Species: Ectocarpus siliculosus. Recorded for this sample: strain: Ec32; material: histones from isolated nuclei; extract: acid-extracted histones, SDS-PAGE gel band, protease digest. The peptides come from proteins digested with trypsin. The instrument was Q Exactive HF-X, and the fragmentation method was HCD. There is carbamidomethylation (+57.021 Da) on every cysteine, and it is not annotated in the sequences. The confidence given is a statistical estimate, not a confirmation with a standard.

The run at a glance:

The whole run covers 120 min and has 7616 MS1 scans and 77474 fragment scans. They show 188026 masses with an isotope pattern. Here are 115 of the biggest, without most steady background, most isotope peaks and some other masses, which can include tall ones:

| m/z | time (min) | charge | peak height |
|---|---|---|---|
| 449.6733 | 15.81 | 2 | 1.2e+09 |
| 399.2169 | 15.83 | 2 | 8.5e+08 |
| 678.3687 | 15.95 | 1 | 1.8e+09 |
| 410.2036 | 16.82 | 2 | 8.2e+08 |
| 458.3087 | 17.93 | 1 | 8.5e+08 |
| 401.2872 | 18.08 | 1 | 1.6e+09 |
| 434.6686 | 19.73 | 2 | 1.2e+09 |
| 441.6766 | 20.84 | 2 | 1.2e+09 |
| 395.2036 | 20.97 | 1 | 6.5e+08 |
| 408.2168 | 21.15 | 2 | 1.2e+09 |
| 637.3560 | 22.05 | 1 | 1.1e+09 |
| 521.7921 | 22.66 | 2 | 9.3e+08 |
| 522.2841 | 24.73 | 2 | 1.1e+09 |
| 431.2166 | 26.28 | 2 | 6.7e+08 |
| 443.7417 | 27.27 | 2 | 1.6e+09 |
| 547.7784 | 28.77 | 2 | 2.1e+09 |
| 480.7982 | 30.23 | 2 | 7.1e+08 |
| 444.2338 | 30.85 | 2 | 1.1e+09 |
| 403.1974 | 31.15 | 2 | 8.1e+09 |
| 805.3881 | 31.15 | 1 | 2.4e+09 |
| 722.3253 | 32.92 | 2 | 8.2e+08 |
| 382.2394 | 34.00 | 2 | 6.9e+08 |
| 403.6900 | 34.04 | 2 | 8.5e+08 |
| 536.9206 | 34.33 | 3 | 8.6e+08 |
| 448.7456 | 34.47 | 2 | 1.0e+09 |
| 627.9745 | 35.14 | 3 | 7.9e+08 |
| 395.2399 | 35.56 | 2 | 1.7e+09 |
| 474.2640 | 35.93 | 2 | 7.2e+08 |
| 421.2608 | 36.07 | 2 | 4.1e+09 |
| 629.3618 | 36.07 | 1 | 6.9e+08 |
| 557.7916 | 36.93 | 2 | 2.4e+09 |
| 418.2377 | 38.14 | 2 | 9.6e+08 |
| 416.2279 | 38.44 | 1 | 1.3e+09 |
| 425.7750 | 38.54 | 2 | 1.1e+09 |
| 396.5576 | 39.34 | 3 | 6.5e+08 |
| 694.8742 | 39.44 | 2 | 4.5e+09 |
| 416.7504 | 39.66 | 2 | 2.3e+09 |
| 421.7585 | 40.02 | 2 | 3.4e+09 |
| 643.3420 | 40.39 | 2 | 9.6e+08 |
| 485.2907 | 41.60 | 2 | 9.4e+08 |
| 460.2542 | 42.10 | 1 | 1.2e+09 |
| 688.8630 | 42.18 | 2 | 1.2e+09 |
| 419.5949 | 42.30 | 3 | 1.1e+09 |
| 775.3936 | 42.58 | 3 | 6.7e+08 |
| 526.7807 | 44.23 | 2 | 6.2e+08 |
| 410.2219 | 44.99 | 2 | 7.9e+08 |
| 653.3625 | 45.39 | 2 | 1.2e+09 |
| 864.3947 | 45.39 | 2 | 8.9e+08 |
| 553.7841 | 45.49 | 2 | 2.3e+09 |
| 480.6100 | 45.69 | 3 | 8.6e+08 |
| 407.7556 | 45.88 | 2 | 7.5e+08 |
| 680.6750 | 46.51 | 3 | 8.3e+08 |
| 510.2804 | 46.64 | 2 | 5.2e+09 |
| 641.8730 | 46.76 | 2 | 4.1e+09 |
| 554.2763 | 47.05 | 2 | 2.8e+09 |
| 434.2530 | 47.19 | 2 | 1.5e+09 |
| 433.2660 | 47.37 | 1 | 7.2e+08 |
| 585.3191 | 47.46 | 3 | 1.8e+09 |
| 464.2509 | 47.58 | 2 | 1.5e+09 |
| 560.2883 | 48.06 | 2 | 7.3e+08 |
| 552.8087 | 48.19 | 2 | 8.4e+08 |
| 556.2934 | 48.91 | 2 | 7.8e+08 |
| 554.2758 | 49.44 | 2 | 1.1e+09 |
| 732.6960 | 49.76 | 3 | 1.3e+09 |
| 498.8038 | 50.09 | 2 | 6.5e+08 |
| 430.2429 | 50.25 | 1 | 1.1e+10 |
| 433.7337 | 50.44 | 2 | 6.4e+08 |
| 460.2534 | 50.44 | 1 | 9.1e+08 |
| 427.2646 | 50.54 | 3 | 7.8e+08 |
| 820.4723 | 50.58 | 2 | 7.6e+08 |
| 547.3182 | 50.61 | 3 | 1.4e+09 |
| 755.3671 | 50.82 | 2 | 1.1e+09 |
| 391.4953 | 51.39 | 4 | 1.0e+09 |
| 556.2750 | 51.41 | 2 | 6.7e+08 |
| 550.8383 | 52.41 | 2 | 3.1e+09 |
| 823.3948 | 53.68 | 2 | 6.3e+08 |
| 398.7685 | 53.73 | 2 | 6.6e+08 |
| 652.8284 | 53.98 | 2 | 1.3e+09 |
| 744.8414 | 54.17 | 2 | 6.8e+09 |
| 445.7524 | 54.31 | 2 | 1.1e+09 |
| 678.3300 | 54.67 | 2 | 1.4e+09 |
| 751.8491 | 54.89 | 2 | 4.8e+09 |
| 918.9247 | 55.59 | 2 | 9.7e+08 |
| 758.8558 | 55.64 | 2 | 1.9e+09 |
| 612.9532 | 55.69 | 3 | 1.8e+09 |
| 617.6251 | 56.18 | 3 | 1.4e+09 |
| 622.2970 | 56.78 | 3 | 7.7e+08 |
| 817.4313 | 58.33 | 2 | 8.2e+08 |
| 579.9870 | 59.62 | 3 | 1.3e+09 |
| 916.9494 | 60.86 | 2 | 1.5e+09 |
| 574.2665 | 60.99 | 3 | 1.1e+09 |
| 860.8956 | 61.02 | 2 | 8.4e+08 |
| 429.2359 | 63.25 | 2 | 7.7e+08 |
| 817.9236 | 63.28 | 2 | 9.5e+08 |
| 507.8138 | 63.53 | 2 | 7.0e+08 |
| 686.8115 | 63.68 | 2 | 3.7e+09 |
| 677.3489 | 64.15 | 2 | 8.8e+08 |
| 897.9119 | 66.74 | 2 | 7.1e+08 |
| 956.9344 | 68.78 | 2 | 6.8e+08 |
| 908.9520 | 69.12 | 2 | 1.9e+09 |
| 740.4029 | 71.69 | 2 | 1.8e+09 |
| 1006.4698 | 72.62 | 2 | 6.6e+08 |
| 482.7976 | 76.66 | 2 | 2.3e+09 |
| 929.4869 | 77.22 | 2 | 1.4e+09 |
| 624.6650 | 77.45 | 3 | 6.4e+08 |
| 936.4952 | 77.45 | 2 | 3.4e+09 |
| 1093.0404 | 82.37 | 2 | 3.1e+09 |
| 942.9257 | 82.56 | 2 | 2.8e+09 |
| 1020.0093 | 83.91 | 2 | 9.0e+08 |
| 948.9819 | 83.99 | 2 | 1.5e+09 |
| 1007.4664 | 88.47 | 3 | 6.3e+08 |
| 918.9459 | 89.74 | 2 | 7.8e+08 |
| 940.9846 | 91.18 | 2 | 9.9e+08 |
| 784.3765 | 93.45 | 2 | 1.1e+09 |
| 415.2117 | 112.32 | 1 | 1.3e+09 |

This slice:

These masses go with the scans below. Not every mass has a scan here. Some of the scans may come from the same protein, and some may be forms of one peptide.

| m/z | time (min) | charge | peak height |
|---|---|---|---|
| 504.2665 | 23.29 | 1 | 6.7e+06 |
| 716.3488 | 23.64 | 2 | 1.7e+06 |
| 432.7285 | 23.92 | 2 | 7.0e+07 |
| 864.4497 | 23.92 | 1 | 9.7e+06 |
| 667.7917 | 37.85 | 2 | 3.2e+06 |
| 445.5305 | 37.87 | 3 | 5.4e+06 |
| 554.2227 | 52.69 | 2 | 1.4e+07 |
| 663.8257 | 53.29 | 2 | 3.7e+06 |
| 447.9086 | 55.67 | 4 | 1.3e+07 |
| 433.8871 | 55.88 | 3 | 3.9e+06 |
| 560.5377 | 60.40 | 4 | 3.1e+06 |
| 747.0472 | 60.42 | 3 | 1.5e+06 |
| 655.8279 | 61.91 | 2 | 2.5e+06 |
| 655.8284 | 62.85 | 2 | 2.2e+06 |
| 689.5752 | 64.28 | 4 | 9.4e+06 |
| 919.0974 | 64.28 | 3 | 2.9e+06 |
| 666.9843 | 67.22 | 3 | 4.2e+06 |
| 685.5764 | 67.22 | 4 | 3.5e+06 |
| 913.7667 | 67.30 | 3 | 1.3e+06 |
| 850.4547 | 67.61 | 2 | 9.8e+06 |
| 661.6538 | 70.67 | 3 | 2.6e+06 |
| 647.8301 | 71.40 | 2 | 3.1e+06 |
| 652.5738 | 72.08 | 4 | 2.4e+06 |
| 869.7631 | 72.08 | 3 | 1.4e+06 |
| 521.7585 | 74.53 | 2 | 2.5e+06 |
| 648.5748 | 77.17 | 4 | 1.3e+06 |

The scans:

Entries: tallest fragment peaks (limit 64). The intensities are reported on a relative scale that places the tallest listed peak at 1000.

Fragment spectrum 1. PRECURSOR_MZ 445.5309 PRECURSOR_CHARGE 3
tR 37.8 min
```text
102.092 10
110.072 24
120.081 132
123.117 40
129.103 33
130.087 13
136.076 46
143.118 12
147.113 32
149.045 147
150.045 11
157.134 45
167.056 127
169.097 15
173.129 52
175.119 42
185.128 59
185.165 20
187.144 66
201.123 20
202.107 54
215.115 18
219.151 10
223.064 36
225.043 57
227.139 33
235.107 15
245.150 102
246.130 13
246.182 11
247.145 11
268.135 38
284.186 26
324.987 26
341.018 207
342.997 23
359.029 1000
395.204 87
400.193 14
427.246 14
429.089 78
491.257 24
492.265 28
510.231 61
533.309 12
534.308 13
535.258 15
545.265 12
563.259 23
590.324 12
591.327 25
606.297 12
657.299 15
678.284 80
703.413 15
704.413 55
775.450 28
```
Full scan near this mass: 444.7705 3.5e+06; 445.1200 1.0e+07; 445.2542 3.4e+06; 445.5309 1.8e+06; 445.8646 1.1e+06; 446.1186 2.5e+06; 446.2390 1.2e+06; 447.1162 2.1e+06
Interpretation: ARDGYDFDGYR [confident, 99%]
Source protein: RRM domain-containing protein (Esi_0053_0089, D8LPT5)
Identified fragments: 120.081 = immonium F, 136.076 = immonium Y, 175.119 = y1, 395.204 = y3, 400.193 = b4, 510.231 = y4, 563.259 = b5, 657.299 = y5, 678.284 = b6

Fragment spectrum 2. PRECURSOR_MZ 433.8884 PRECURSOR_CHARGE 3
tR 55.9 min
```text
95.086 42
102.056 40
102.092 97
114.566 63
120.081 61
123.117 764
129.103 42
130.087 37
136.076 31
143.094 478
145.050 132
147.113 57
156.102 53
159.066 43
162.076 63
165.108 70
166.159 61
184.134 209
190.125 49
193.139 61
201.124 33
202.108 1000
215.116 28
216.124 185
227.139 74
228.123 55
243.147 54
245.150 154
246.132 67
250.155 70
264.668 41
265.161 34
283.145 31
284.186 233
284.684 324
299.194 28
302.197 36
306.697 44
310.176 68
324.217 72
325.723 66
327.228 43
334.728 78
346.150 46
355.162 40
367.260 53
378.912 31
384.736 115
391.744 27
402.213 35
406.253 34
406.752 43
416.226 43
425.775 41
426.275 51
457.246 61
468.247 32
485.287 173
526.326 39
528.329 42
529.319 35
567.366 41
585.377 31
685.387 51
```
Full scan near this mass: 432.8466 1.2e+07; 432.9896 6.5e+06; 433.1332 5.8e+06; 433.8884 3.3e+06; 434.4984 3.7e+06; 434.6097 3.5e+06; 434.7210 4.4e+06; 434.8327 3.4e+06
Interpretation: EKDLEDIFYK [possible, 40%]; or none of these [possible, 60%]
Source protein: RRM domain-containing protein (Esi_0053_0089, D8LPT5), if the peptide is right
Identified fragments: 102.056 = a1, 120.081 = immonium F, 129.103 = y1-H2O, 130.087 = y1-NH3, 136.076 = immonium Y, 147.113 = y1, 310.176 = y2, 355.162 = b3-H2O, 457.246 = y3, 468.247 = b4-H2O

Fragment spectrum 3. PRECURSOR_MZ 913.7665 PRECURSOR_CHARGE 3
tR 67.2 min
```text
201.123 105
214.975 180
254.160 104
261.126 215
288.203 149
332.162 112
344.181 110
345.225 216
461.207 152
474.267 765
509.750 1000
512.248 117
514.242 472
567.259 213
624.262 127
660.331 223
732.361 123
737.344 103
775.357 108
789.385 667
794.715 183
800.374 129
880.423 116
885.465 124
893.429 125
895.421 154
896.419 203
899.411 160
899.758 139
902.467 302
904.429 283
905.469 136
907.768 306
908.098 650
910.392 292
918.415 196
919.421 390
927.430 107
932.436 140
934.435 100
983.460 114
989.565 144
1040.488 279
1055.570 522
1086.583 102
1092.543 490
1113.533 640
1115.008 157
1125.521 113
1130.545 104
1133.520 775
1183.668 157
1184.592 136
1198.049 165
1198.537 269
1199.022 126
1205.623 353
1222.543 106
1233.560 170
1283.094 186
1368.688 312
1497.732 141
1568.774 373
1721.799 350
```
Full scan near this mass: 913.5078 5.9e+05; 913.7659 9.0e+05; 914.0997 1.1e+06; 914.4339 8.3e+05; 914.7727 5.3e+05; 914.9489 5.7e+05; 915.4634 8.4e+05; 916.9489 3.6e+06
Interpretation: MPERPPAFGFVTFEDSRDADEAVR [probable, 90%]
Source protein: RRM domain-containing protein (Esi_0053_0089, D8LPT5)
Identified fragments: 201.123 = int(VT), 254.160 = int(RP), 345.225 = y3, 474.267 = y4, 509.750 = y9 2+, 514.242 = b4, 567.259 = y10 2+, 660.331 = y6, 775.357 = y7, 794.715 = y21 3+, 896.419 = b16-NH3 2+, 907.768 = prec-H2O 3+, 908.098 = prec-NH3 3+, 983.460 = b9, 1040.488 = b18 2+, 1113.533 = y20 2+, 1130.545 = b10, 1133.520 = y10, 1198.049 = b21 2+, 1233.560 = b22 2+, 1283.094 = b23 2+, 1721.799 = b15

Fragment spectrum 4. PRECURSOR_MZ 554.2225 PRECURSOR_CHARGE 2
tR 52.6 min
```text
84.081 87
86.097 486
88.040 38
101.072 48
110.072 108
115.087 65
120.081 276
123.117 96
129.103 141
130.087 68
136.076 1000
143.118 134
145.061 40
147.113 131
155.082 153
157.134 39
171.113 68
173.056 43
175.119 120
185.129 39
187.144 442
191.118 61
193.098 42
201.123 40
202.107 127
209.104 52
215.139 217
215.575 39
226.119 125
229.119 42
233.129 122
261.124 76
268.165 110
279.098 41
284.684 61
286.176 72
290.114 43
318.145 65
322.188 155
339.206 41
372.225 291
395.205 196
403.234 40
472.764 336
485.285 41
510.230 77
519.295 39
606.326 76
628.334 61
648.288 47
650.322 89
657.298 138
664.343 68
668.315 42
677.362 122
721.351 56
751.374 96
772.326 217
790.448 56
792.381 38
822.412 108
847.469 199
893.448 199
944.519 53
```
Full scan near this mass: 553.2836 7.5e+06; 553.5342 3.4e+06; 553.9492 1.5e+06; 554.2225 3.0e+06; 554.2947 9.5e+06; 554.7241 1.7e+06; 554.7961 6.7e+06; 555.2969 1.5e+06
Compared with scan 1, this peptide measures about 227.14 Da lighter. The peaks in common include scan 1's y1, y3, y4 and y5. Shifted by that mass: scan 1's b4 to 173.056 (b2 here).
Interpretation: DGYDFDGYR [confident, 99%]
Source protein: RRM domain-containing protein (Esi_0053_0089, D8LPT5)
Identified fragments: 88.040 = a1, 120.081 = immonium F, 136.076 = immonium Y, 145.061 = a2, 173.056 = b2, 175.119 = y1, 395.205 = y3, 510.230 = y4, 657.298 = y5, 772.326 = y6
Looks chimeric with: YPGLASFPQK (2+, m/z 554.30): 147.113 = y1, 261.124 = b2, 318.145 = b3, 372.225 = y3, 519.295 = y4, 606.326 = y5, 677.362 = y6, 790.448 = y7, 847.469 = y8, 944.519 = y9

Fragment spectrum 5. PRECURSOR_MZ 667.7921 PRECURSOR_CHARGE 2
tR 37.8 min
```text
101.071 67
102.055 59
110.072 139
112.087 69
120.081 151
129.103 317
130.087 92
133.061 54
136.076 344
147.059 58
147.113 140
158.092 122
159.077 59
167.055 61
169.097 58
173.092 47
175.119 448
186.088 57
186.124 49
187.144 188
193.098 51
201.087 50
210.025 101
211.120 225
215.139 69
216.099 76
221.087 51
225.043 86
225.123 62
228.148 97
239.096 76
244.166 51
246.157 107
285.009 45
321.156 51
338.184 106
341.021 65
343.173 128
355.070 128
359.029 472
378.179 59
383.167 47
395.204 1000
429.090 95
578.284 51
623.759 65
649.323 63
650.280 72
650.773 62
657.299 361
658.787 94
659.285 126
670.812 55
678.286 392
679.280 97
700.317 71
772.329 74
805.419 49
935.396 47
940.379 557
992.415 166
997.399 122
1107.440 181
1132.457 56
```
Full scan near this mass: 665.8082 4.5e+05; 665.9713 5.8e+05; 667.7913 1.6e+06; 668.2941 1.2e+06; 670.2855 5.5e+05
The same neutral mass as scan 1, at another charge and at about the same time. Shared peaks include that scan's b6, y1, y3 and y5.
Interpretation: ARDGYDFDGYR [confident, 99%]
Source protein: RRM domain-containing protein (Esi_0053_0089, D8LPT5)
Identified fragments: 112.087 = immonium R-NH3, 120.081 = immonium F, 136.076 = immonium Y, 158.092 = y1-NH3, 175.119 = y1, 211.120 = b2-NH3, 228.148 = b2, 321.156 = y2-NH3, 338.184 = y2, 343.173 = b3, 378.179 = y3-NH3, 383.167 = b4-NH3, 395.204 = y3, 623.759 = y10-NH3 2+, 657.299 = y5, 658.787 = prec-H2O 2+, 659.285 = prec-NH3 2+, 678.286 = b6, 772.329 = y6, 935.396 = y7, 940.379 = b8, 992.415 = y8, 997.399 = b9, 1107.440 = y9

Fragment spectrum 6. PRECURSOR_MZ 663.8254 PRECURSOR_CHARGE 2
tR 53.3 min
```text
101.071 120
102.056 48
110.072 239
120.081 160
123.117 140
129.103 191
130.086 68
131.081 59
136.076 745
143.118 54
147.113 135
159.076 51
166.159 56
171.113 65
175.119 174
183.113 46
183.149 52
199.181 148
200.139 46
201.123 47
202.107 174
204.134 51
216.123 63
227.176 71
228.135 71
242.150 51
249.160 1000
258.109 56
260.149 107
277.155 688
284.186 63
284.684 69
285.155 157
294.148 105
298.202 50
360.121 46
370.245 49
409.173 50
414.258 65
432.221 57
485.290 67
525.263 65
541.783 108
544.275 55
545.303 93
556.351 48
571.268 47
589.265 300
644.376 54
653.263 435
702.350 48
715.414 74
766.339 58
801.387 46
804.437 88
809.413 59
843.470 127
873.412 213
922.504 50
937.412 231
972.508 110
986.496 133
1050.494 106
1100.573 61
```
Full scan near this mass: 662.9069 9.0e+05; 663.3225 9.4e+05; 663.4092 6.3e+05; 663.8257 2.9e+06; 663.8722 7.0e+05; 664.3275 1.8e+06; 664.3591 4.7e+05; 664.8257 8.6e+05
Interpretation: LYIGNLPM[+15.9949]DM[+15.9949]K [confident, 99%]
Source protein: RRM domain-containing protein (Esi_0053_0089, D8LPT5)
Identified fragments: 129.103 = y1-H2O, 130.086 = y1-NH3, 136.076 = immonium Y, 143.118 = int(IG-CO), 147.113 = y1, 171.113 = int(IG), 200.139 = int(NL-CO), 228.135 = int(NL), 249.160 = a2, 277.155 = b2, 285.155 = int(IGN), 294.148 = y2, 360.121 = int(PM[+15.9949]D), 409.173 = y3, 544.275 = b5-NH3, 589.265 = y5-CH4SO, 653.263 = y5, 702.350 = y6-CH4SO, 873.412 = y8-CH4SO, 937.412 = y8, 986.496 = y9-CH4SO, 1050.494 = y9

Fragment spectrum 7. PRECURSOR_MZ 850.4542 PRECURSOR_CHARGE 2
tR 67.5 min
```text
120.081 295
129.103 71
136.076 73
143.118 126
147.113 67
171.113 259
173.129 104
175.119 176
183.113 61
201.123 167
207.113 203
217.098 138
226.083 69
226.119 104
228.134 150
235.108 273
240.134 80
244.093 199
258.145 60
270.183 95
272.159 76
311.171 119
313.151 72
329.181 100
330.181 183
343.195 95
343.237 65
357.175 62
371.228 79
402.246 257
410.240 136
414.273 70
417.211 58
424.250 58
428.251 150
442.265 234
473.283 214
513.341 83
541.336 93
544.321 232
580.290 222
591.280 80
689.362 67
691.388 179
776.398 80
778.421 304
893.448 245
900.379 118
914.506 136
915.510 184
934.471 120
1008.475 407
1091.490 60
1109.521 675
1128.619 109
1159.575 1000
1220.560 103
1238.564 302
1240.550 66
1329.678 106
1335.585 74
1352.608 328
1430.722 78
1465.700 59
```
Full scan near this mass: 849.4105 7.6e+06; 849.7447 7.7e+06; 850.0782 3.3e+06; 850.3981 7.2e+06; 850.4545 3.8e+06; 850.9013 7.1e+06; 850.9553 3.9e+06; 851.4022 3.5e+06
Interpretation: AVVTGLPQSASWQDLK [confident, 99%]
Source protein: RRM domain-containing protein (Esi_0053_0089, D8LPT5)
Identified fragments: 129.103 = y1-H2O, 143.118 = a2, 147.113 = y1, 171.113 = b2, 240.134 = int(VTG-H2O), 258.145 = int(VTG), 270.183 = b3, 272.159 = int(TGL), 313.151 = int(PQS), 357.175 = int(QDL), 371.228 = b4, 410.240 = b5-H2O, 428.251 = b5, 513.341 = a6, 541.336 = b6, 580.290 = y10 2+, 689.362 = y5, 776.398 = y6, 934.471 = y8, 1159.575 = y10, 1329.678 = y12, 1430.722 = y13
Looks chimeric with: FSLNETDDSFAAGGIR (2+, m/z 850.40): 175.119 = y1, 235.108 = b2, 402.246 = y4, 473.283 = y5, 544.321 = y6, 591.280 = b5, 691.388 = y7, 778.421 = y8, 893.448 = y9, 1008.475 = y10, 1109.521 = y11, 1238.564 = y12, 1352.608 = y13, 1465.700 = y14

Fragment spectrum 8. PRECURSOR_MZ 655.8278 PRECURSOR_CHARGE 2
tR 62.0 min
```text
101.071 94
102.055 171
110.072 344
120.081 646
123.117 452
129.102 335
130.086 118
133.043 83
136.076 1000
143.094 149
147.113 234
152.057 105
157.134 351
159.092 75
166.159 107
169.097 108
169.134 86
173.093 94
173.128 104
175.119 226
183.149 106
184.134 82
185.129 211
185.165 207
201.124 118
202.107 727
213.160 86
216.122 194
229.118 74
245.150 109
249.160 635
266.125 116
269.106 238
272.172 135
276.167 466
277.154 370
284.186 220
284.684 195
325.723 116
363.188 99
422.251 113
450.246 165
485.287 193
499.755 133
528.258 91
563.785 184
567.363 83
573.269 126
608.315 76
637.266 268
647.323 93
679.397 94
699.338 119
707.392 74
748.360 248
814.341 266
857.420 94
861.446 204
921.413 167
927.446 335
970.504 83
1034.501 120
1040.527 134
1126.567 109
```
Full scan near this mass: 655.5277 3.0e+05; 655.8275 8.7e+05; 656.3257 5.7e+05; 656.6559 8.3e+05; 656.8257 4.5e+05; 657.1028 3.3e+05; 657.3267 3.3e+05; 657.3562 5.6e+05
Interpretation: LYIGNLPM[+15.9949]DMK [possible, 45%]; or LYIGNLPMDM[+15.9949]K [possible, 40%]
Too few site-determining ions to place the modification firmly.
Source protein: RRM domain-containing protein (Esi_0053_0089, D8LPT5)
Identified fragments (top candidate): 129.102 = y1-H2O, 130.086 = y1-NH3, 136.076 = immonium Y, 147.113 = y1, 249.160 = a2, 277.154 = b2, 573.269 = y5-CH4SO, 637.266 = y5, 857.420 = y8-CH4SO, 921.413 = y8, 970.504 = y9-CH4SO, 1034.501 = y9

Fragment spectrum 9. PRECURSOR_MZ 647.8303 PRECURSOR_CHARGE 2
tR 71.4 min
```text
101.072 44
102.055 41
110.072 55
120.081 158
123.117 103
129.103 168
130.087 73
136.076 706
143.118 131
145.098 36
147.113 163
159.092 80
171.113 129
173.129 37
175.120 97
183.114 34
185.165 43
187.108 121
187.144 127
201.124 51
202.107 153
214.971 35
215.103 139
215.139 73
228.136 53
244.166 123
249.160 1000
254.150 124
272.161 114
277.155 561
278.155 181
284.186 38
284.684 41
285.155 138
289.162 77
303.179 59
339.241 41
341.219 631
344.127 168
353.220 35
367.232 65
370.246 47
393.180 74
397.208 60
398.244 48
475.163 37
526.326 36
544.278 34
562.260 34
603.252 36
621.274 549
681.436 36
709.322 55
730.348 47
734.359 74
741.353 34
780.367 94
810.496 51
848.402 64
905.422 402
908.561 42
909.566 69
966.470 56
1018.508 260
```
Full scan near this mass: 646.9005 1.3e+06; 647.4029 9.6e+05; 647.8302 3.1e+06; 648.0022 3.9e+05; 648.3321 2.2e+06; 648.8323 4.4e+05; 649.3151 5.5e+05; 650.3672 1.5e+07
Against scan 6, this peptide measures about 31.99 Da lighter. The peaks in common include that scan's b2 and y1. Moved by the same mass: that scan's y5 to 621.274, y8 to 905.422, y9 to 1018.508.
Interpretation: LYIGNLPMDMK [confident, 99%]
Source protein: RRM domain-containing protein (Esi_0053_0089, D8LPT5)
Identified fragments: 129.103 = y1-H2O, 130.087 = y1-NH3, 136.076 = immonium Y, 143.118 = int(IG-CO), 147.113 = y1, 171.113 = int(IG), 228.136 = int(NL), 249.160 = a2, 277.155 = b2, 278.155 = y2, 285.155 = int(IGN), 344.127 = int(PMD), 393.180 = y3, 398.244 = int(IGNL), 544.278 = b5-NH3, 621.274 = y5, 734.359 = y6, 848.402 = y7, 905.422 = y8, 1018.508 = y9

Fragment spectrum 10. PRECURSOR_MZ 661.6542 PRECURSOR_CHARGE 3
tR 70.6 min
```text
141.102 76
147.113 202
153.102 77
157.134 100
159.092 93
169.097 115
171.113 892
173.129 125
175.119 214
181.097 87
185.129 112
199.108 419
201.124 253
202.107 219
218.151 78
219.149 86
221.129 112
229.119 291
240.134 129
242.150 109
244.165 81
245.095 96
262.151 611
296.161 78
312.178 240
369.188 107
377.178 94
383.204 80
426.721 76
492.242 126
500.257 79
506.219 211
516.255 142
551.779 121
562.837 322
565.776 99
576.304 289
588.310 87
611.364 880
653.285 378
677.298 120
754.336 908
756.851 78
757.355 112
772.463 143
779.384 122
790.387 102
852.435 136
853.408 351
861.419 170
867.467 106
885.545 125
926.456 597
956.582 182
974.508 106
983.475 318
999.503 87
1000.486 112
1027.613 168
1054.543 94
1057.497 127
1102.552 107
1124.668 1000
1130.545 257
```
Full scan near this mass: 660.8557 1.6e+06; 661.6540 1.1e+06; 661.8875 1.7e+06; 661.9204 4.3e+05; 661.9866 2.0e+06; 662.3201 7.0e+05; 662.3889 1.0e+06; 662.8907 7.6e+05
Compared with scan 3, this peptide measures about 756.34 Da lighter. Shared peaks include that scan's b9 and b10. Moved by the same mass: that scan's y10 to 377.178 (y3 here).
Interpretation: MPERPPAFGFVTFEDSR [confident, 99%]
Source protein: RRM domain-containing protein (Esi_0053_0089, D8LPT5)
Identified fragments: 175.119 = y1, 262.151 = y2, 377.178 = y3, 383.204 = int(PER), 492.242 = b9 2+, 506.219 = y4, 565.776 = b10 2+, 653.285 = y5, 754.336 = y6, 779.384 = b7, 853.408 = y7, 926.456 = b8, 983.475 = b9, 1057.497 = y9, 1102.552 = a10, 1130.545 = b10

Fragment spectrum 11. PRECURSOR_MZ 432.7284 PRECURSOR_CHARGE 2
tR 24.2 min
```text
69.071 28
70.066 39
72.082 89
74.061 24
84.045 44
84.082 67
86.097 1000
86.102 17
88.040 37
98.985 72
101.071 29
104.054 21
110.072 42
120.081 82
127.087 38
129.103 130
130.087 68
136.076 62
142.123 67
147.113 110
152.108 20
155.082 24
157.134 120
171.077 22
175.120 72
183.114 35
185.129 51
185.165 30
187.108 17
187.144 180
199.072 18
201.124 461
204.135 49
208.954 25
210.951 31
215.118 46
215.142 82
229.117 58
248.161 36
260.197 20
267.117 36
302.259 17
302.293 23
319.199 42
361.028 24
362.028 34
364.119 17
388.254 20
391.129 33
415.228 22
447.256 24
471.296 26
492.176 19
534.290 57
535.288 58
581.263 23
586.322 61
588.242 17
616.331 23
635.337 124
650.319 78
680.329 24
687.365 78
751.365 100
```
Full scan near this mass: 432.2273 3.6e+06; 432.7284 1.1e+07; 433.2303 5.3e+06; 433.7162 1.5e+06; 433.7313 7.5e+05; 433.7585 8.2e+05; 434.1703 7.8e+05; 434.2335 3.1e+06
Interpretation: ITDM[+15.9949]QLK [confident, 98%]
Source protein: RRM domain-containing protein (Esi_0053_0089, D8LPT5)
Identified fragments: 74.061 = immonium T, 84.045 = immonium Q-NH3, 84.082 = immonium K-NH3, 86.097 = immonium L/I, 88.040 = immonium D, 101.071 = immonium Q, 104.054 = immonium M, 129.103 = y1-H2O, 130.087 = y1-NH3, 147.113 = y1, 187.144 = a2, 260.197 = y2, 364.119 = int(TDM[+15.9949]), 388.254 = y3, 391.129 = int(DM[+15.9949]Q), 471.296 = y4-CH4SO, 492.176 = int(TDM[+15.9949]Q), 535.288 = y4, 586.322 = y5-CH4SO, 650.319 = y5, 687.365 = y6-CH4SO, 751.365 = y6

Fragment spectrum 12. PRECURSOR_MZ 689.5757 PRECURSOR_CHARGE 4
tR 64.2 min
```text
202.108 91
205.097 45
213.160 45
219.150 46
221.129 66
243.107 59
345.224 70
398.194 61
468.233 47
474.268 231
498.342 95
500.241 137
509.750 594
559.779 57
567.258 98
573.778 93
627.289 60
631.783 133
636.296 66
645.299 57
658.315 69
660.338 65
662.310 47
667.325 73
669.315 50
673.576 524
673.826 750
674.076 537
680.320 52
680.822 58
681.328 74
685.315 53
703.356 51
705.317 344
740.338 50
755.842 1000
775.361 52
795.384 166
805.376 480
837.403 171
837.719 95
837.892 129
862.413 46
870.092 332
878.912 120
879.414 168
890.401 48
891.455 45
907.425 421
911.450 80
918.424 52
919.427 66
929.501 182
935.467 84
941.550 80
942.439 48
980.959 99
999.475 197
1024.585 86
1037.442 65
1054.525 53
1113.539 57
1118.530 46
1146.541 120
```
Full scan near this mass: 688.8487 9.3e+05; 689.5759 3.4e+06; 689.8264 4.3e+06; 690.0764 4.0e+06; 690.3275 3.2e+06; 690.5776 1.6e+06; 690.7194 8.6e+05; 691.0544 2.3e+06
Relative to scan 3, this peptide measures about 16.00 Da heavier. Shared peaks include that scan's y3, y4, y6, y7, y9 2+, y10 2+ and y20 2+. Moved by the same mass: scan 3's b9 to 999.475, b10 to 1146.541.
Interpretation: M[+15.9949]PERPPAFGFVTFEDSRDADEAVR [confident, 99%]
Source protein: RRM domain-containing protein (Esi_0053_0089, D8LPT5)
Identified fragments: 205.097 = int(FG), 345.224 = y3, 398.194 = b7 2+, 474.268 = y4, 500.241 = b9 2+, 509.750 = y9 2+, 567.258 = y10 2+, 573.778 = b10 2+, 627.289 = b5, 631.783 = y11 2+, 660.338 = y6, 673.576 = prec-CH4SO 4+, 673.826 = b12 2+, 685.315 = prec-NH3 4+, 705.317 = y12 2+, 755.842 = y13 2+, 775.361 = y7, 795.384 = b7, 805.376 = y14 2+, 870.092 = y23 3+, 878.912 = y15 2+, 879.414 = y15 2+ M+1, 907.425 = y16 2+, 942.439 = b8, 980.959 = y17 2+, 999.475 = b9, 1113.539 = y20 2+, 1146.541 = b10

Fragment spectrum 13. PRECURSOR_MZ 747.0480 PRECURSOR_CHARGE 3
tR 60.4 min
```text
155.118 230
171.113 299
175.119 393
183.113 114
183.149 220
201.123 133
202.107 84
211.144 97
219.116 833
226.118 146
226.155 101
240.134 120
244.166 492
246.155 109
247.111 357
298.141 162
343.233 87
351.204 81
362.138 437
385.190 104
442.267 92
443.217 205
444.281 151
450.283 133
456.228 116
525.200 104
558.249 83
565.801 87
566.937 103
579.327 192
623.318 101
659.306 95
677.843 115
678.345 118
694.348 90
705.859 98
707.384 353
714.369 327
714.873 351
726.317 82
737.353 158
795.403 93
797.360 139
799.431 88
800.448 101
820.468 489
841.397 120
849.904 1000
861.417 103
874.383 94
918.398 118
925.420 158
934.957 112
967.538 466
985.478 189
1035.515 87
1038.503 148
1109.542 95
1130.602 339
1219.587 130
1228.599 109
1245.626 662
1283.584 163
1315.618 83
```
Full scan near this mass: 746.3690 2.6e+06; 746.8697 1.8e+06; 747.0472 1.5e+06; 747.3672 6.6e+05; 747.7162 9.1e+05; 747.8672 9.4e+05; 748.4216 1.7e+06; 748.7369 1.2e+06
Relative to scan 7, this peptide measures about 539.23 Da heavier. Recurring here: that scan's b2. Shifted by that mass, divided by the ion's charge: that scan's y5 to 1228.599 (y9 here), y6 to 1315.618 (y10 here), y10 2+ to 849.904 (y14 2+ here).
Interpretation: AVVTGLPQSASWQDLKDHMR [confident, 99%]
Source protein: RRM domain-containing protein (Esi_0053_0089, D8LPT5)
Identified fragments: 171.113 = b2, 175.119 = y1, 443.217 = y3, 558.249 = y4, 737.353 = y12 2+, 799.431 = y6, 841.397 = y14-NH3 2+, 849.904 = y14 2+, 934.957 = y16 2+, 985.478 = y17 2+, 1228.599 = y9, 1315.618 = y10
Looks chimeric with: M[+15.9949]VDYFLQEFKR (2+, m/z 746.37): 247.111 = b2, 362.138 = b3, 450.283 = y3, 525.200 = b4, 579.327 = y4, 707.384 = y5, 820.468 = y6, 967.538 = y7, 1130.602 = y8, 1245.626 = y9

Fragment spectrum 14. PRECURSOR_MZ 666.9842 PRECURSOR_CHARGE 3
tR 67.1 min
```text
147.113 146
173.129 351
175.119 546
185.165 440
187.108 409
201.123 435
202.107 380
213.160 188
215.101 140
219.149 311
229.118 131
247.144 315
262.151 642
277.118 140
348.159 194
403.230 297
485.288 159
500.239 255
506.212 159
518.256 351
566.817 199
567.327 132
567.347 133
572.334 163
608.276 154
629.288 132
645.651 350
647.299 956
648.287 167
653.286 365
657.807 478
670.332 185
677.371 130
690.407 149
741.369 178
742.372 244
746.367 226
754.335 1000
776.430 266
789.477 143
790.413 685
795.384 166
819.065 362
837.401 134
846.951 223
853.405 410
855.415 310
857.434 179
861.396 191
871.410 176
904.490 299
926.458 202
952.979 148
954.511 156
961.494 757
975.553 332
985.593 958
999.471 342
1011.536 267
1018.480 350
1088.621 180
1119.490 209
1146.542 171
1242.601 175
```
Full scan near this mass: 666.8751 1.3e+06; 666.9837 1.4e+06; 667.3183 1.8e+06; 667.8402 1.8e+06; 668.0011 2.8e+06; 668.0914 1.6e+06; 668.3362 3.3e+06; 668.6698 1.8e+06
Compared with scan 10, this peptide measures about 15.99 Da heavier. Recurring here: that scan's y1, y2, y5, y6 and y7. Shifted by that mass, divided by the ion's charge: that scan's b7 to 795.384, b9 to 999.471, b9 2+ to 500.239, b10 to 1146.542.
Interpretation: M[+15.9949]PERPPAFGFVTFEDSR [confident, 99%]
Source protein: RRM domain-containing protein (Esi_0053_0089, D8LPT5)
Identified fragments: 175.119 = y1, 262.151 = y2, 500.239 = b9 2+, 645.651 = prec-CH4SO 3+, 653.286 = y5, 754.335 = y6, 795.384 = b7, 853.405 = y7, 926.458 = y16 2+, 999.471 = b9, 1146.542 = b10

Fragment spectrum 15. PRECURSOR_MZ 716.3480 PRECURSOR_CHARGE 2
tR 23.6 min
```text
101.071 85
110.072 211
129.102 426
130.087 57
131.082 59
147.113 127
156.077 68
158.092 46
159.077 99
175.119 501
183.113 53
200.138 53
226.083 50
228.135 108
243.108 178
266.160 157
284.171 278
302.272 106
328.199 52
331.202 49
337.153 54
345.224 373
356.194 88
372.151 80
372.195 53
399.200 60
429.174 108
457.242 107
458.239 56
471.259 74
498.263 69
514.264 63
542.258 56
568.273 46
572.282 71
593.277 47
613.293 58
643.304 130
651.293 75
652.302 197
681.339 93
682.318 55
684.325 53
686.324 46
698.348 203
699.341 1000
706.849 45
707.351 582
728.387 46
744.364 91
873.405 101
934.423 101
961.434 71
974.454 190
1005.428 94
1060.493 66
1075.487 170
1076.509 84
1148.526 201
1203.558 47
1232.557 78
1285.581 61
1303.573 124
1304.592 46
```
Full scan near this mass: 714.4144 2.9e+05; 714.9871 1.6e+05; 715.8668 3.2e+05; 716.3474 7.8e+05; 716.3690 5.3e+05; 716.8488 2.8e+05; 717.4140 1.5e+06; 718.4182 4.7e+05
Interpretation: KAGDVNYADVDHK [confident, 99%]
Source protein: RRM domain-containing protein (Esi_0053_0089, D8LPT5)
Identified fragments: 110.072 = immonium H, 129.102 = y1-H2O, 130.087 = y1-NH3, 147.113 = y1, 183.113 = b2-NH3, 200.138 = b2, 266.160 = y2-H2O, 284.171 = y2, 372.195 = b4, 399.200 = y3, 471.259 = b5, 498.263 = y4, 568.273 = b6-NH3, 613.293 = y5, 643.304 = b12 2+, 652.302 = y12 2+, 684.325 = y6, 707.351 = prec-H2O 2+, 934.423 = b9, 961.434 = y8, 1060.493 = y9, 1148.526 = b11, 1232.557 = y11, 1285.581 = b12, 1303.573 = y12
Looks chimeric with: INQTTETANGPER (2+, m/z 715.85): 175.119 = y1, 228.135 = b2, 356.194 = b3, 457.242 = b4, 458.239 = y4, 572.282 = y5, 744.364 = y7, 873.405 = y8, 974.454 = y9, 1203.558 = y11

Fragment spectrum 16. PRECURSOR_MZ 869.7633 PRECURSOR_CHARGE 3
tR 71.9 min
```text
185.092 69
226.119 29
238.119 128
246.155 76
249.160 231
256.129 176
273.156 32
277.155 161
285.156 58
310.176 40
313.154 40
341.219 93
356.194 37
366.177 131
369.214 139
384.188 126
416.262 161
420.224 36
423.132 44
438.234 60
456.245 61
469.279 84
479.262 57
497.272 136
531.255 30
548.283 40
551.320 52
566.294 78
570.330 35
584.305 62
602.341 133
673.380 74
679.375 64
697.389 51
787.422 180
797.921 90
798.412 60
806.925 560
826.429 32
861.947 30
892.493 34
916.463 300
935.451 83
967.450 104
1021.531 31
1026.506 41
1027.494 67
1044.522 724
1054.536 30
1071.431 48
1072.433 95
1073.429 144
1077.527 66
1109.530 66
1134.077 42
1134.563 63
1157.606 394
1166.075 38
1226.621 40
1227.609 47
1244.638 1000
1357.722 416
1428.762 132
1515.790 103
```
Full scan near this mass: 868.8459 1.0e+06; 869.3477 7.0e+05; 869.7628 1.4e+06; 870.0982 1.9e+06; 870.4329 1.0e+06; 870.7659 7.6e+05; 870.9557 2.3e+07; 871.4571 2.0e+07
Interpretation: LYIGNLPM[+15.9949]DM[+15.9949]KEKDLEDIFYK [probable, 90%]
Source protein: RRM domain-containing protein (Esi_0053_0089, D8LPT5)
Identified fragments: 249.160 = a2, 277.155 = b2, 310.176 = y2, 570.330 = y4, 935.451 = y15-CH4SO 2+, 967.450 = y15 2+, 1077.527 = y18-CH4SO 2+, 1109.530 = y18 2+, 1166.075 = y19 2+, 1244.638 = b11-CH4SO

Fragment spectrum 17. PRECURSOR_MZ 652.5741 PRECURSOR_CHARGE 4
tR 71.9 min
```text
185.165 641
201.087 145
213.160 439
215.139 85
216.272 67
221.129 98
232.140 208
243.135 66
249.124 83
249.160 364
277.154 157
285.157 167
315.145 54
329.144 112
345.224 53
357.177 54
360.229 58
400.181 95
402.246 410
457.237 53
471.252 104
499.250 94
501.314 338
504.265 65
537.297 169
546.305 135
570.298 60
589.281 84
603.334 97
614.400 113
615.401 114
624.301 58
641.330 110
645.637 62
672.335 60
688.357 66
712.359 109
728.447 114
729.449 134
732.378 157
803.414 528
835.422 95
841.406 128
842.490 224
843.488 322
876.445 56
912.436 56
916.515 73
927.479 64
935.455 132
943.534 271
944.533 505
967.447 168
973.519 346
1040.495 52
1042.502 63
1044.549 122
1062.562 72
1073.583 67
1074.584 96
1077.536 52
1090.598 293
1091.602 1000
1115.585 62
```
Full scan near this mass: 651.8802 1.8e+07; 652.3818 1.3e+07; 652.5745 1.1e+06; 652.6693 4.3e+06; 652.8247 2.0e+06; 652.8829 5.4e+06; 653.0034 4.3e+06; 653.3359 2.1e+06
Interpretation: LYIGNLPMDM[+31.9898]KEKDLEDIFYK [unlikely, 20%]; or LYIGNLPM[+31.9898]DMKEKDLEDIFYK [unlikely, 15%]; or none of these [likely, 65%]
Too few site-determining ions to place the modification firmly.
Source protein: RRM domain-containing protein (Esi_0053_0089, D8LPT5), if the peptide is right
Identified fragments (top candidate): 249.160 = a2, 277.154 = b2, 624.301 = y20 4+, 927.479 = y7, 967.447 = y15 2+, 1042.502 = y8

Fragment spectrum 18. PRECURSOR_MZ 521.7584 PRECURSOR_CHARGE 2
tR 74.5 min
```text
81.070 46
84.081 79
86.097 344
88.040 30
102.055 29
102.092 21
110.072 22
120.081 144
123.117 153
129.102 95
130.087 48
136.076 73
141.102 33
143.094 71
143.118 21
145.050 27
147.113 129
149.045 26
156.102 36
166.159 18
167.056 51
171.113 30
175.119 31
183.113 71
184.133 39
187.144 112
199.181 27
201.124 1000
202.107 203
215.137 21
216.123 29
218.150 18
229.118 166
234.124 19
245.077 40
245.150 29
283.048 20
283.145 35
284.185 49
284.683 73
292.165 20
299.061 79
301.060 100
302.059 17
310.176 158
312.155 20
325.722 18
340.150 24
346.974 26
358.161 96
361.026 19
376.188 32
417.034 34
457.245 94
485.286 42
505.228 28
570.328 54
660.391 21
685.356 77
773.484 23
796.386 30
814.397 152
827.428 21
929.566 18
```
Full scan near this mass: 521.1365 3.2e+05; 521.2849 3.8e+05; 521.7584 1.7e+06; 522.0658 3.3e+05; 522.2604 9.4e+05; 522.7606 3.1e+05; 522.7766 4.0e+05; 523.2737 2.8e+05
Interpretation: DLEDIFYK [confident, 99%]
Source protein: RRM domain-containing protein (Esi_0053_0089, D8LPT5)
Identified fragments: 84.081 = immonium K-NH3, 86.097 = immonium L/I, 88.040 = a1, 102.055 = immonium E, 120.081 = immonium F, 129.102 = y1-H2O, 130.087 = y1-NH3, 136.076 = immonium Y, 147.113 = y1, 201.124 = a2, 229.118 = b2, 245.077 = int(ED), 292.165 = y2-H2O, 310.176 = y2, 340.150 = b3-H2O, 358.161 = b3, 376.188 = int(DIF), 457.245 = y3, 505.228 = int(EDIF), 570.328 = y4, 685.356 = y5, 796.386 = y6-H2O, 814.397 = y6

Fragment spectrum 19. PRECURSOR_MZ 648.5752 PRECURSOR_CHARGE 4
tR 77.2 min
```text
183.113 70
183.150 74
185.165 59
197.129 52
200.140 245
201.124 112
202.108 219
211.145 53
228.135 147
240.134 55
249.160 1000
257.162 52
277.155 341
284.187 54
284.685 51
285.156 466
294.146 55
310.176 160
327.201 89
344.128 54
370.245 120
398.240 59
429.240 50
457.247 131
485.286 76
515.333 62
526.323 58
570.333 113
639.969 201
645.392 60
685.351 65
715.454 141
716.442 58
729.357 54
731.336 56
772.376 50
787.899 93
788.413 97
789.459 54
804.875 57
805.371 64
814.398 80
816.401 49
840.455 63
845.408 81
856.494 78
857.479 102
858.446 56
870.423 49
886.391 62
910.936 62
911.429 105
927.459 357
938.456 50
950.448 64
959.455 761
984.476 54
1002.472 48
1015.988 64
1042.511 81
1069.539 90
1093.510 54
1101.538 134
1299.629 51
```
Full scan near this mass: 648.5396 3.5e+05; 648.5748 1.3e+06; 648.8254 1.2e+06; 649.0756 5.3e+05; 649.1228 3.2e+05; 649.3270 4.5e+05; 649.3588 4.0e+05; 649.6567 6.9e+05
Relative to scan 16, the neutral mass is about 16.00 Da lighter. Recurring here: that scan's b2, y2 and y4. Shifted by that mass, divided by the ion's charge: that scan's y15 2+ to 959.455, y18 2+ to 1101.538.
Interpretation: LYIGNLPMDM[+15.9949]KEKDLEDIFYK [probable, 95%]
Source protein: RRM domain-containing protein (Esi_0053_0089, D8LPT5)
Identified fragments: 183.150 = int(LP-CO), 200.140 = int(NL-CO), 211.145 = int(LP), 228.135 = int(NL), 249.160 = a2, 277.155 = b2, 285.156 = int(IGN), 310.176 = y2, 344.128 = int(PMD), 398.240 = int(IGNL), 457.247 = y3, 570.333 = y4, 639.969 = y15 3+, 685.351 = y5, 772.376 = y19 3+, 787.899 = y12 2+, 814.398 = y6, 845.408 = y13 2+, 910.936 = y14 2+, 927.459 = y15-CH4SO 2+, 950.448 = y15-H2O 2+, 959.455 = y15 2+, 1002.472 = b17-H2O 2+, 1015.988 = y16 2+, 1042.511 = y8, 1101.538 = y18 2+, 1299.629 = y10

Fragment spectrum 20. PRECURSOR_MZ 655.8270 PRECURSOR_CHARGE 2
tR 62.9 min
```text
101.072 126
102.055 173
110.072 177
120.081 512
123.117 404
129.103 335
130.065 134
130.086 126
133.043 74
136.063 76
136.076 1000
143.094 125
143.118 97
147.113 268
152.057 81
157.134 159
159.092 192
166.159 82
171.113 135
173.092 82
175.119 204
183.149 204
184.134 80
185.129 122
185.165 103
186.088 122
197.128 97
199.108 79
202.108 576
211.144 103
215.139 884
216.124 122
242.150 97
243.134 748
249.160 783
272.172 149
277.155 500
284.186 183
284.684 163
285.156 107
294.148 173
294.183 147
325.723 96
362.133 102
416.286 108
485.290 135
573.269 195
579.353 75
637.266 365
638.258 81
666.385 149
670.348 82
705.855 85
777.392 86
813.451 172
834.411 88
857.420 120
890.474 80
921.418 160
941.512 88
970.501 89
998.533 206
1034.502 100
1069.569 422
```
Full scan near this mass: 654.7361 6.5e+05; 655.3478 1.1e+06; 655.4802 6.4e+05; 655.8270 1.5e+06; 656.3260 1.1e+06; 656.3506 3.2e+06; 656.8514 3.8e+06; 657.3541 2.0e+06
Against scan 6, this peptide measures about 16.00 Da lighter. Recurring here: that scan's b2, y1 and y2. Moved by the same mass: that scan's y5 to 637.266, y8 to 921.418, y9 to 1034.502.
Interpretation: LYIGNLPMDM[+15.9949]K [probable, 95%]
Source protein: RRM domain-containing protein (Esi_0053_0089, D8LPT5)
Identified fragments: 129.103 = y1-H2O, 130.086 = y1-NH3, 136.076 = immonium Y, 147.113 = y1, 249.160 = a2, 277.155 = b2, 285.156 = int(IGN), 294.148 = y2, 573.269 = y5-CH4SO, 637.266 = y5, 857.420 = y8-CH4SO, 921.418 = y8, 970.501 = y9-CH4SO, 1034.502 = y9
Looks chimeric with: LEAGGAFSYGLVK (2+, m/z 656.35): 243.134 = b2, 416.286 = y4, 579.353 = y5, 666.385 = y6, 813.451 = y7, 941.512 = y9, 998.533 = y10, 1069.569 = y11

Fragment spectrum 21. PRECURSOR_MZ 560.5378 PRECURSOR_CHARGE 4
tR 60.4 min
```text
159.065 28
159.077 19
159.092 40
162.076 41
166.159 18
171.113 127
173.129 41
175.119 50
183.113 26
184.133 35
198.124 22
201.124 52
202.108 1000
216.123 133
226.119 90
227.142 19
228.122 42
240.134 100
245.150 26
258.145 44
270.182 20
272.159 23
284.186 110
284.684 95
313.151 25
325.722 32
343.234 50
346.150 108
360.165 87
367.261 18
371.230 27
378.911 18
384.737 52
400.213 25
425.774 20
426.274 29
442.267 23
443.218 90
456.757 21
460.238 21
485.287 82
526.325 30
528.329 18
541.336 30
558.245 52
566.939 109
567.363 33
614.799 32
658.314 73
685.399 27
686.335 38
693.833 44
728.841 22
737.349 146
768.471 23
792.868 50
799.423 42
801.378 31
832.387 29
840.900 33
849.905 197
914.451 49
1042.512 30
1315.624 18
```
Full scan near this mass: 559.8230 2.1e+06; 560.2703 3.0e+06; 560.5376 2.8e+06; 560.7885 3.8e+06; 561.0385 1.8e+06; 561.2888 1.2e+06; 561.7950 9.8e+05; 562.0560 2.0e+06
Same neutral mass as scan 13, in a different charge state and at about the same time. The peaks in common include that scan's b2, y1, y3, y4, y6, y10, y12 2+ and y14 2+.
Interpretation: AVVTGLPQSASWQDLKDHMR [confident, 99%]
Source protein: RRM domain-containing protein (Esi_0053_0089, D8LPT5)
Identified fragments: 159.092 = immonium W, 171.113 = b2, 175.119 = y1, 240.134 = int(VTG-H2O), 258.145 = int(VTG), 270.182 = b3, 272.159 = int(TGL), 313.151 = int(PQS), 343.234 = a4, 371.230 = b4, 400.213 = y6 2+, 443.218 = y3, 541.336 = b6, 558.245 = y4, 566.939 = y14 3+, 614.799 = y9 2+, 658.314 = y10 2+, 686.335 = y5, 693.833 = y11 2+, 728.841 = y12-NH3 2+, 737.349 = y12 2+, 792.868 = y13-NH3 2+, 799.423 = y6, 801.378 = y13 2+, 840.900 = y14-H2O 2+, 849.905 = y14 2+, 914.451 = y7, 1042.512 = y8, 1315.624 = y10

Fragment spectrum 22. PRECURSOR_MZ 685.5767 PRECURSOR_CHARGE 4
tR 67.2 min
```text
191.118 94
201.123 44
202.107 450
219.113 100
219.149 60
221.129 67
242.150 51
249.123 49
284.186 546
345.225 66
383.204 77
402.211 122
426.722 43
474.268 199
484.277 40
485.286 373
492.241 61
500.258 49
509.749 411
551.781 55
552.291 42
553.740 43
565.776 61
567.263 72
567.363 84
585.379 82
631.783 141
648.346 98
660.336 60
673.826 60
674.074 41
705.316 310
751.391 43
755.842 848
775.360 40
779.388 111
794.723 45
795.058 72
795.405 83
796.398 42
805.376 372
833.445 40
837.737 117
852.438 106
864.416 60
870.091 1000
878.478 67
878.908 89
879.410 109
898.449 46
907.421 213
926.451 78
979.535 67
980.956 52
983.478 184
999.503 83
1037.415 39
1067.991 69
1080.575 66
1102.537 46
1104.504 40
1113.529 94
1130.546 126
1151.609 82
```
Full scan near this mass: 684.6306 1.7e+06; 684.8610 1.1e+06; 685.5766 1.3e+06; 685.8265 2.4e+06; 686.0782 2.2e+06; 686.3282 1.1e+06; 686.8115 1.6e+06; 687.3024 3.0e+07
Same neutral mass as scan 3, at another charge and at about the same time. Recurring here: scan 3's y3, y4, y6, y7, y9 2+, y10 2+, y20 2+ and y21 3+.
Interpretation: MPERPPAFGFVTFEDSRDADEAVR [confident, 99%]
Source protein: RRM domain-containing protein (Esi_0053_0089, D8LPT5)
Identified fragments: 191.118 = int(AF-CO), 201.123 = int(VT), 219.113 = int(AF), 221.129 = int(TF-CO), 249.123 = int(TF), 345.225 = y3, 383.204 = int(PER), 474.268 = y4, 492.241 = b9 2+, 509.749 = y9 2+, 565.776 = b10 2+, 567.263 = y10 2+, 631.783 = y11 2+, 648.346 = int(PERPPA), 660.336 = y6, 705.316 = y12 2+, 751.391 = a7, 755.842 = y13 2+, 775.360 = y7, 779.388 = b7, 794.723 = y21 3+, 795.058 = y21 3+ M+1, 805.376 = y14 2+, 837.737 = y22 3+, 870.091 = y23 3+, 878.908 = y15 2+, 879.410 = y15 2+ M+1, 907.421 = y16 2+, 926.451 = b8, 980.956 = y17 2+, 983.478 = b9, 1113.529 = y20 2+, 1130.546 = b10

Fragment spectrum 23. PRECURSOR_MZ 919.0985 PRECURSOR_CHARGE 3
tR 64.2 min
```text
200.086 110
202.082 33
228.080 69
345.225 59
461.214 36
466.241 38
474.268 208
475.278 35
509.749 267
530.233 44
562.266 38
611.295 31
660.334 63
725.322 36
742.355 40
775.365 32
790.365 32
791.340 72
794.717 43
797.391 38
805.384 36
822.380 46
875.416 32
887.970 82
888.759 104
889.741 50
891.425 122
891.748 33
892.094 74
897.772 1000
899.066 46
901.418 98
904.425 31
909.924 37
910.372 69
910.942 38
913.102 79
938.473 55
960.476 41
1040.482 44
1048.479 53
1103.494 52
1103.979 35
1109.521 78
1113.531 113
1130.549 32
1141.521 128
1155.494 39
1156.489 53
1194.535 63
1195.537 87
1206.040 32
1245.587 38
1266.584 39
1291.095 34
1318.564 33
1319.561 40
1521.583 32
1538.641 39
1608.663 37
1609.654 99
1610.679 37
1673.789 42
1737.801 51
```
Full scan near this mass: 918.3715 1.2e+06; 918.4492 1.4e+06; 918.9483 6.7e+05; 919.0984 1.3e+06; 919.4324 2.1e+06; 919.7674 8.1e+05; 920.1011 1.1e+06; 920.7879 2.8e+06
The same neutral mass as scan 12, in a different charge state and at about the same time. Recurring here: scan 12's y3, y4, y6, y7, y9 2+, y14 2+ and y20 2+.
Interpretation: M[+15.9949]PERPPAFGFVTFEDSRDADEAVR [probable, 90%]
Source protein: RRM domain-containing protein (Esi_0053_0089, D8LPT5)
Identified fragments: 345.225 = y3, 466.241 = y8 2+, 474.268 = y4, 509.749 = y9 2+, 530.233 = b4, 660.334 = y6, 775.365 = y7, 805.384 = y14 2+, 897.772 = prec-CH4SO 3+, 913.102 = prec-H2O 3+, 1048.479 = b18 2+, 1113.531 = y20 2+, 1141.521 = b20 2+, 1206.040 = b21 2+, 1291.095 = b23 2+, 1737.801 = b15

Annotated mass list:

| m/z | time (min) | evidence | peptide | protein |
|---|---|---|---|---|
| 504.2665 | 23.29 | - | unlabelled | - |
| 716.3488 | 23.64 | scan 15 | KAGDVNYADVDHK | RRM domain-containing protein (D8LPT5) |
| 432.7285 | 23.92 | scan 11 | ITDM[+15.9949]QLK | RRM domain-containing protein (D8LPT5) |
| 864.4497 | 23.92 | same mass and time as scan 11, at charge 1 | ITDM[+15.9949]QLK | RRM domain-containing protein (D8LPT5) |
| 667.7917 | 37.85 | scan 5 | ARDGYDFDGYR | RRM domain-containing protein (D8LPT5) |
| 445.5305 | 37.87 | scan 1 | ARDGYDFDGYR | RRM domain-containing protein (D8LPT5) |
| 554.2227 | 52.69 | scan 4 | DGYDFDGYR | RRM domain-containing protein (D8LPT5) |
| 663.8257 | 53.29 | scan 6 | LYIGNLPM[+15.9949]DM[+15.9949]K | RRM domain-containing protein (D8LPT5) |
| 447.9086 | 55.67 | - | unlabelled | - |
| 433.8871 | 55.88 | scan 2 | EKDLEDIFYK (only a guess) | RRM domain-containing protein (D8LPT5), if the peptide is right |
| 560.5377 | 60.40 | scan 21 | AVVTGLPQSASWQDLKDHMR | RRM domain-containing protein (D8LPT5) |
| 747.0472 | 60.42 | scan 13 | AVVTGLPQSASWQDLKDHMR | RRM domain-containing protein (D8LPT5) |
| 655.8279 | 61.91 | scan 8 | LYIGNLPM[+15.9949]DMK (site uncertain) | RRM domain-containing protein (D8LPT5) |
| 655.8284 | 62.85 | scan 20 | LYIGNLPMDM[+15.9949]K | RRM domain-containing protein (D8LPT5) |
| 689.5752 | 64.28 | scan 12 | M[+15.9949]PERPPAFGFVTFEDSRDADEAVR | RRM domain-containing protein (D8LPT5) |
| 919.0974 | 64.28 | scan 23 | M[+15.9949]PERPPAFGFVTFEDSRDADEAVR | RRM domain-containing protein (D8LPT5) |
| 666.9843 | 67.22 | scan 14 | M[+15.9949]PERPPAFGFVTFEDSR | RRM domain-containing protein (D8LPT5) |
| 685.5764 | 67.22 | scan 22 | MPERPPAFGFVTFEDSRDADEAVR | RRM domain-containing protein (D8LPT5) |
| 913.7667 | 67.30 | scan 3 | MPERPPAFGFVTFEDSRDADEAVR | RRM domain-containing protein (D8LPT5) |
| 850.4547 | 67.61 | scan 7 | AVVTGLPQSASWQDLK | RRM domain-containing protein (D8LPT5) |
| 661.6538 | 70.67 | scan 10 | MPERPPAFGFVTFEDSR | RRM domain-containing protein (D8LPT5) |
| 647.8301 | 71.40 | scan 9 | LYIGNLPMDMK | RRM domain-containing protein (D8LPT5) |
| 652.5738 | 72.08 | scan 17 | LYIGNLPMDM[+31.9898]KEKDLEDIFYK (only a guess) | RRM domain-containing protein (D8LPT5), if the peptide is right |
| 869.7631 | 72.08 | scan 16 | LYIGNLPM[+15.9949]DM[+15.9949]KEKDLEDIFYK | RRM domain-containing protein (D8LPT5) |
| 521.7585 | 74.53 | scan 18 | DLEDIFYK | RRM domain-containing protein (D8LPT5) |
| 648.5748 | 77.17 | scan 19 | LYIGNLPMDM[+15.9949]KEKDLEDIFYK | RRM domain-containing protein (D8LPT5) |

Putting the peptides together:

- Scans 1, 3, 4, 5, 6, 7, 8, 9, 10, 11, 12, 13, 14, 15, 16, 18, 19, 20, 21, 22 and 23: 11 peptides of RRM domain-containing protein (Esi_0053_0089, D8LPT5). These scans cover residues 56-76, 80-121 and 196-228 of its 313 residues. Scans 2 and 17 may belong here too.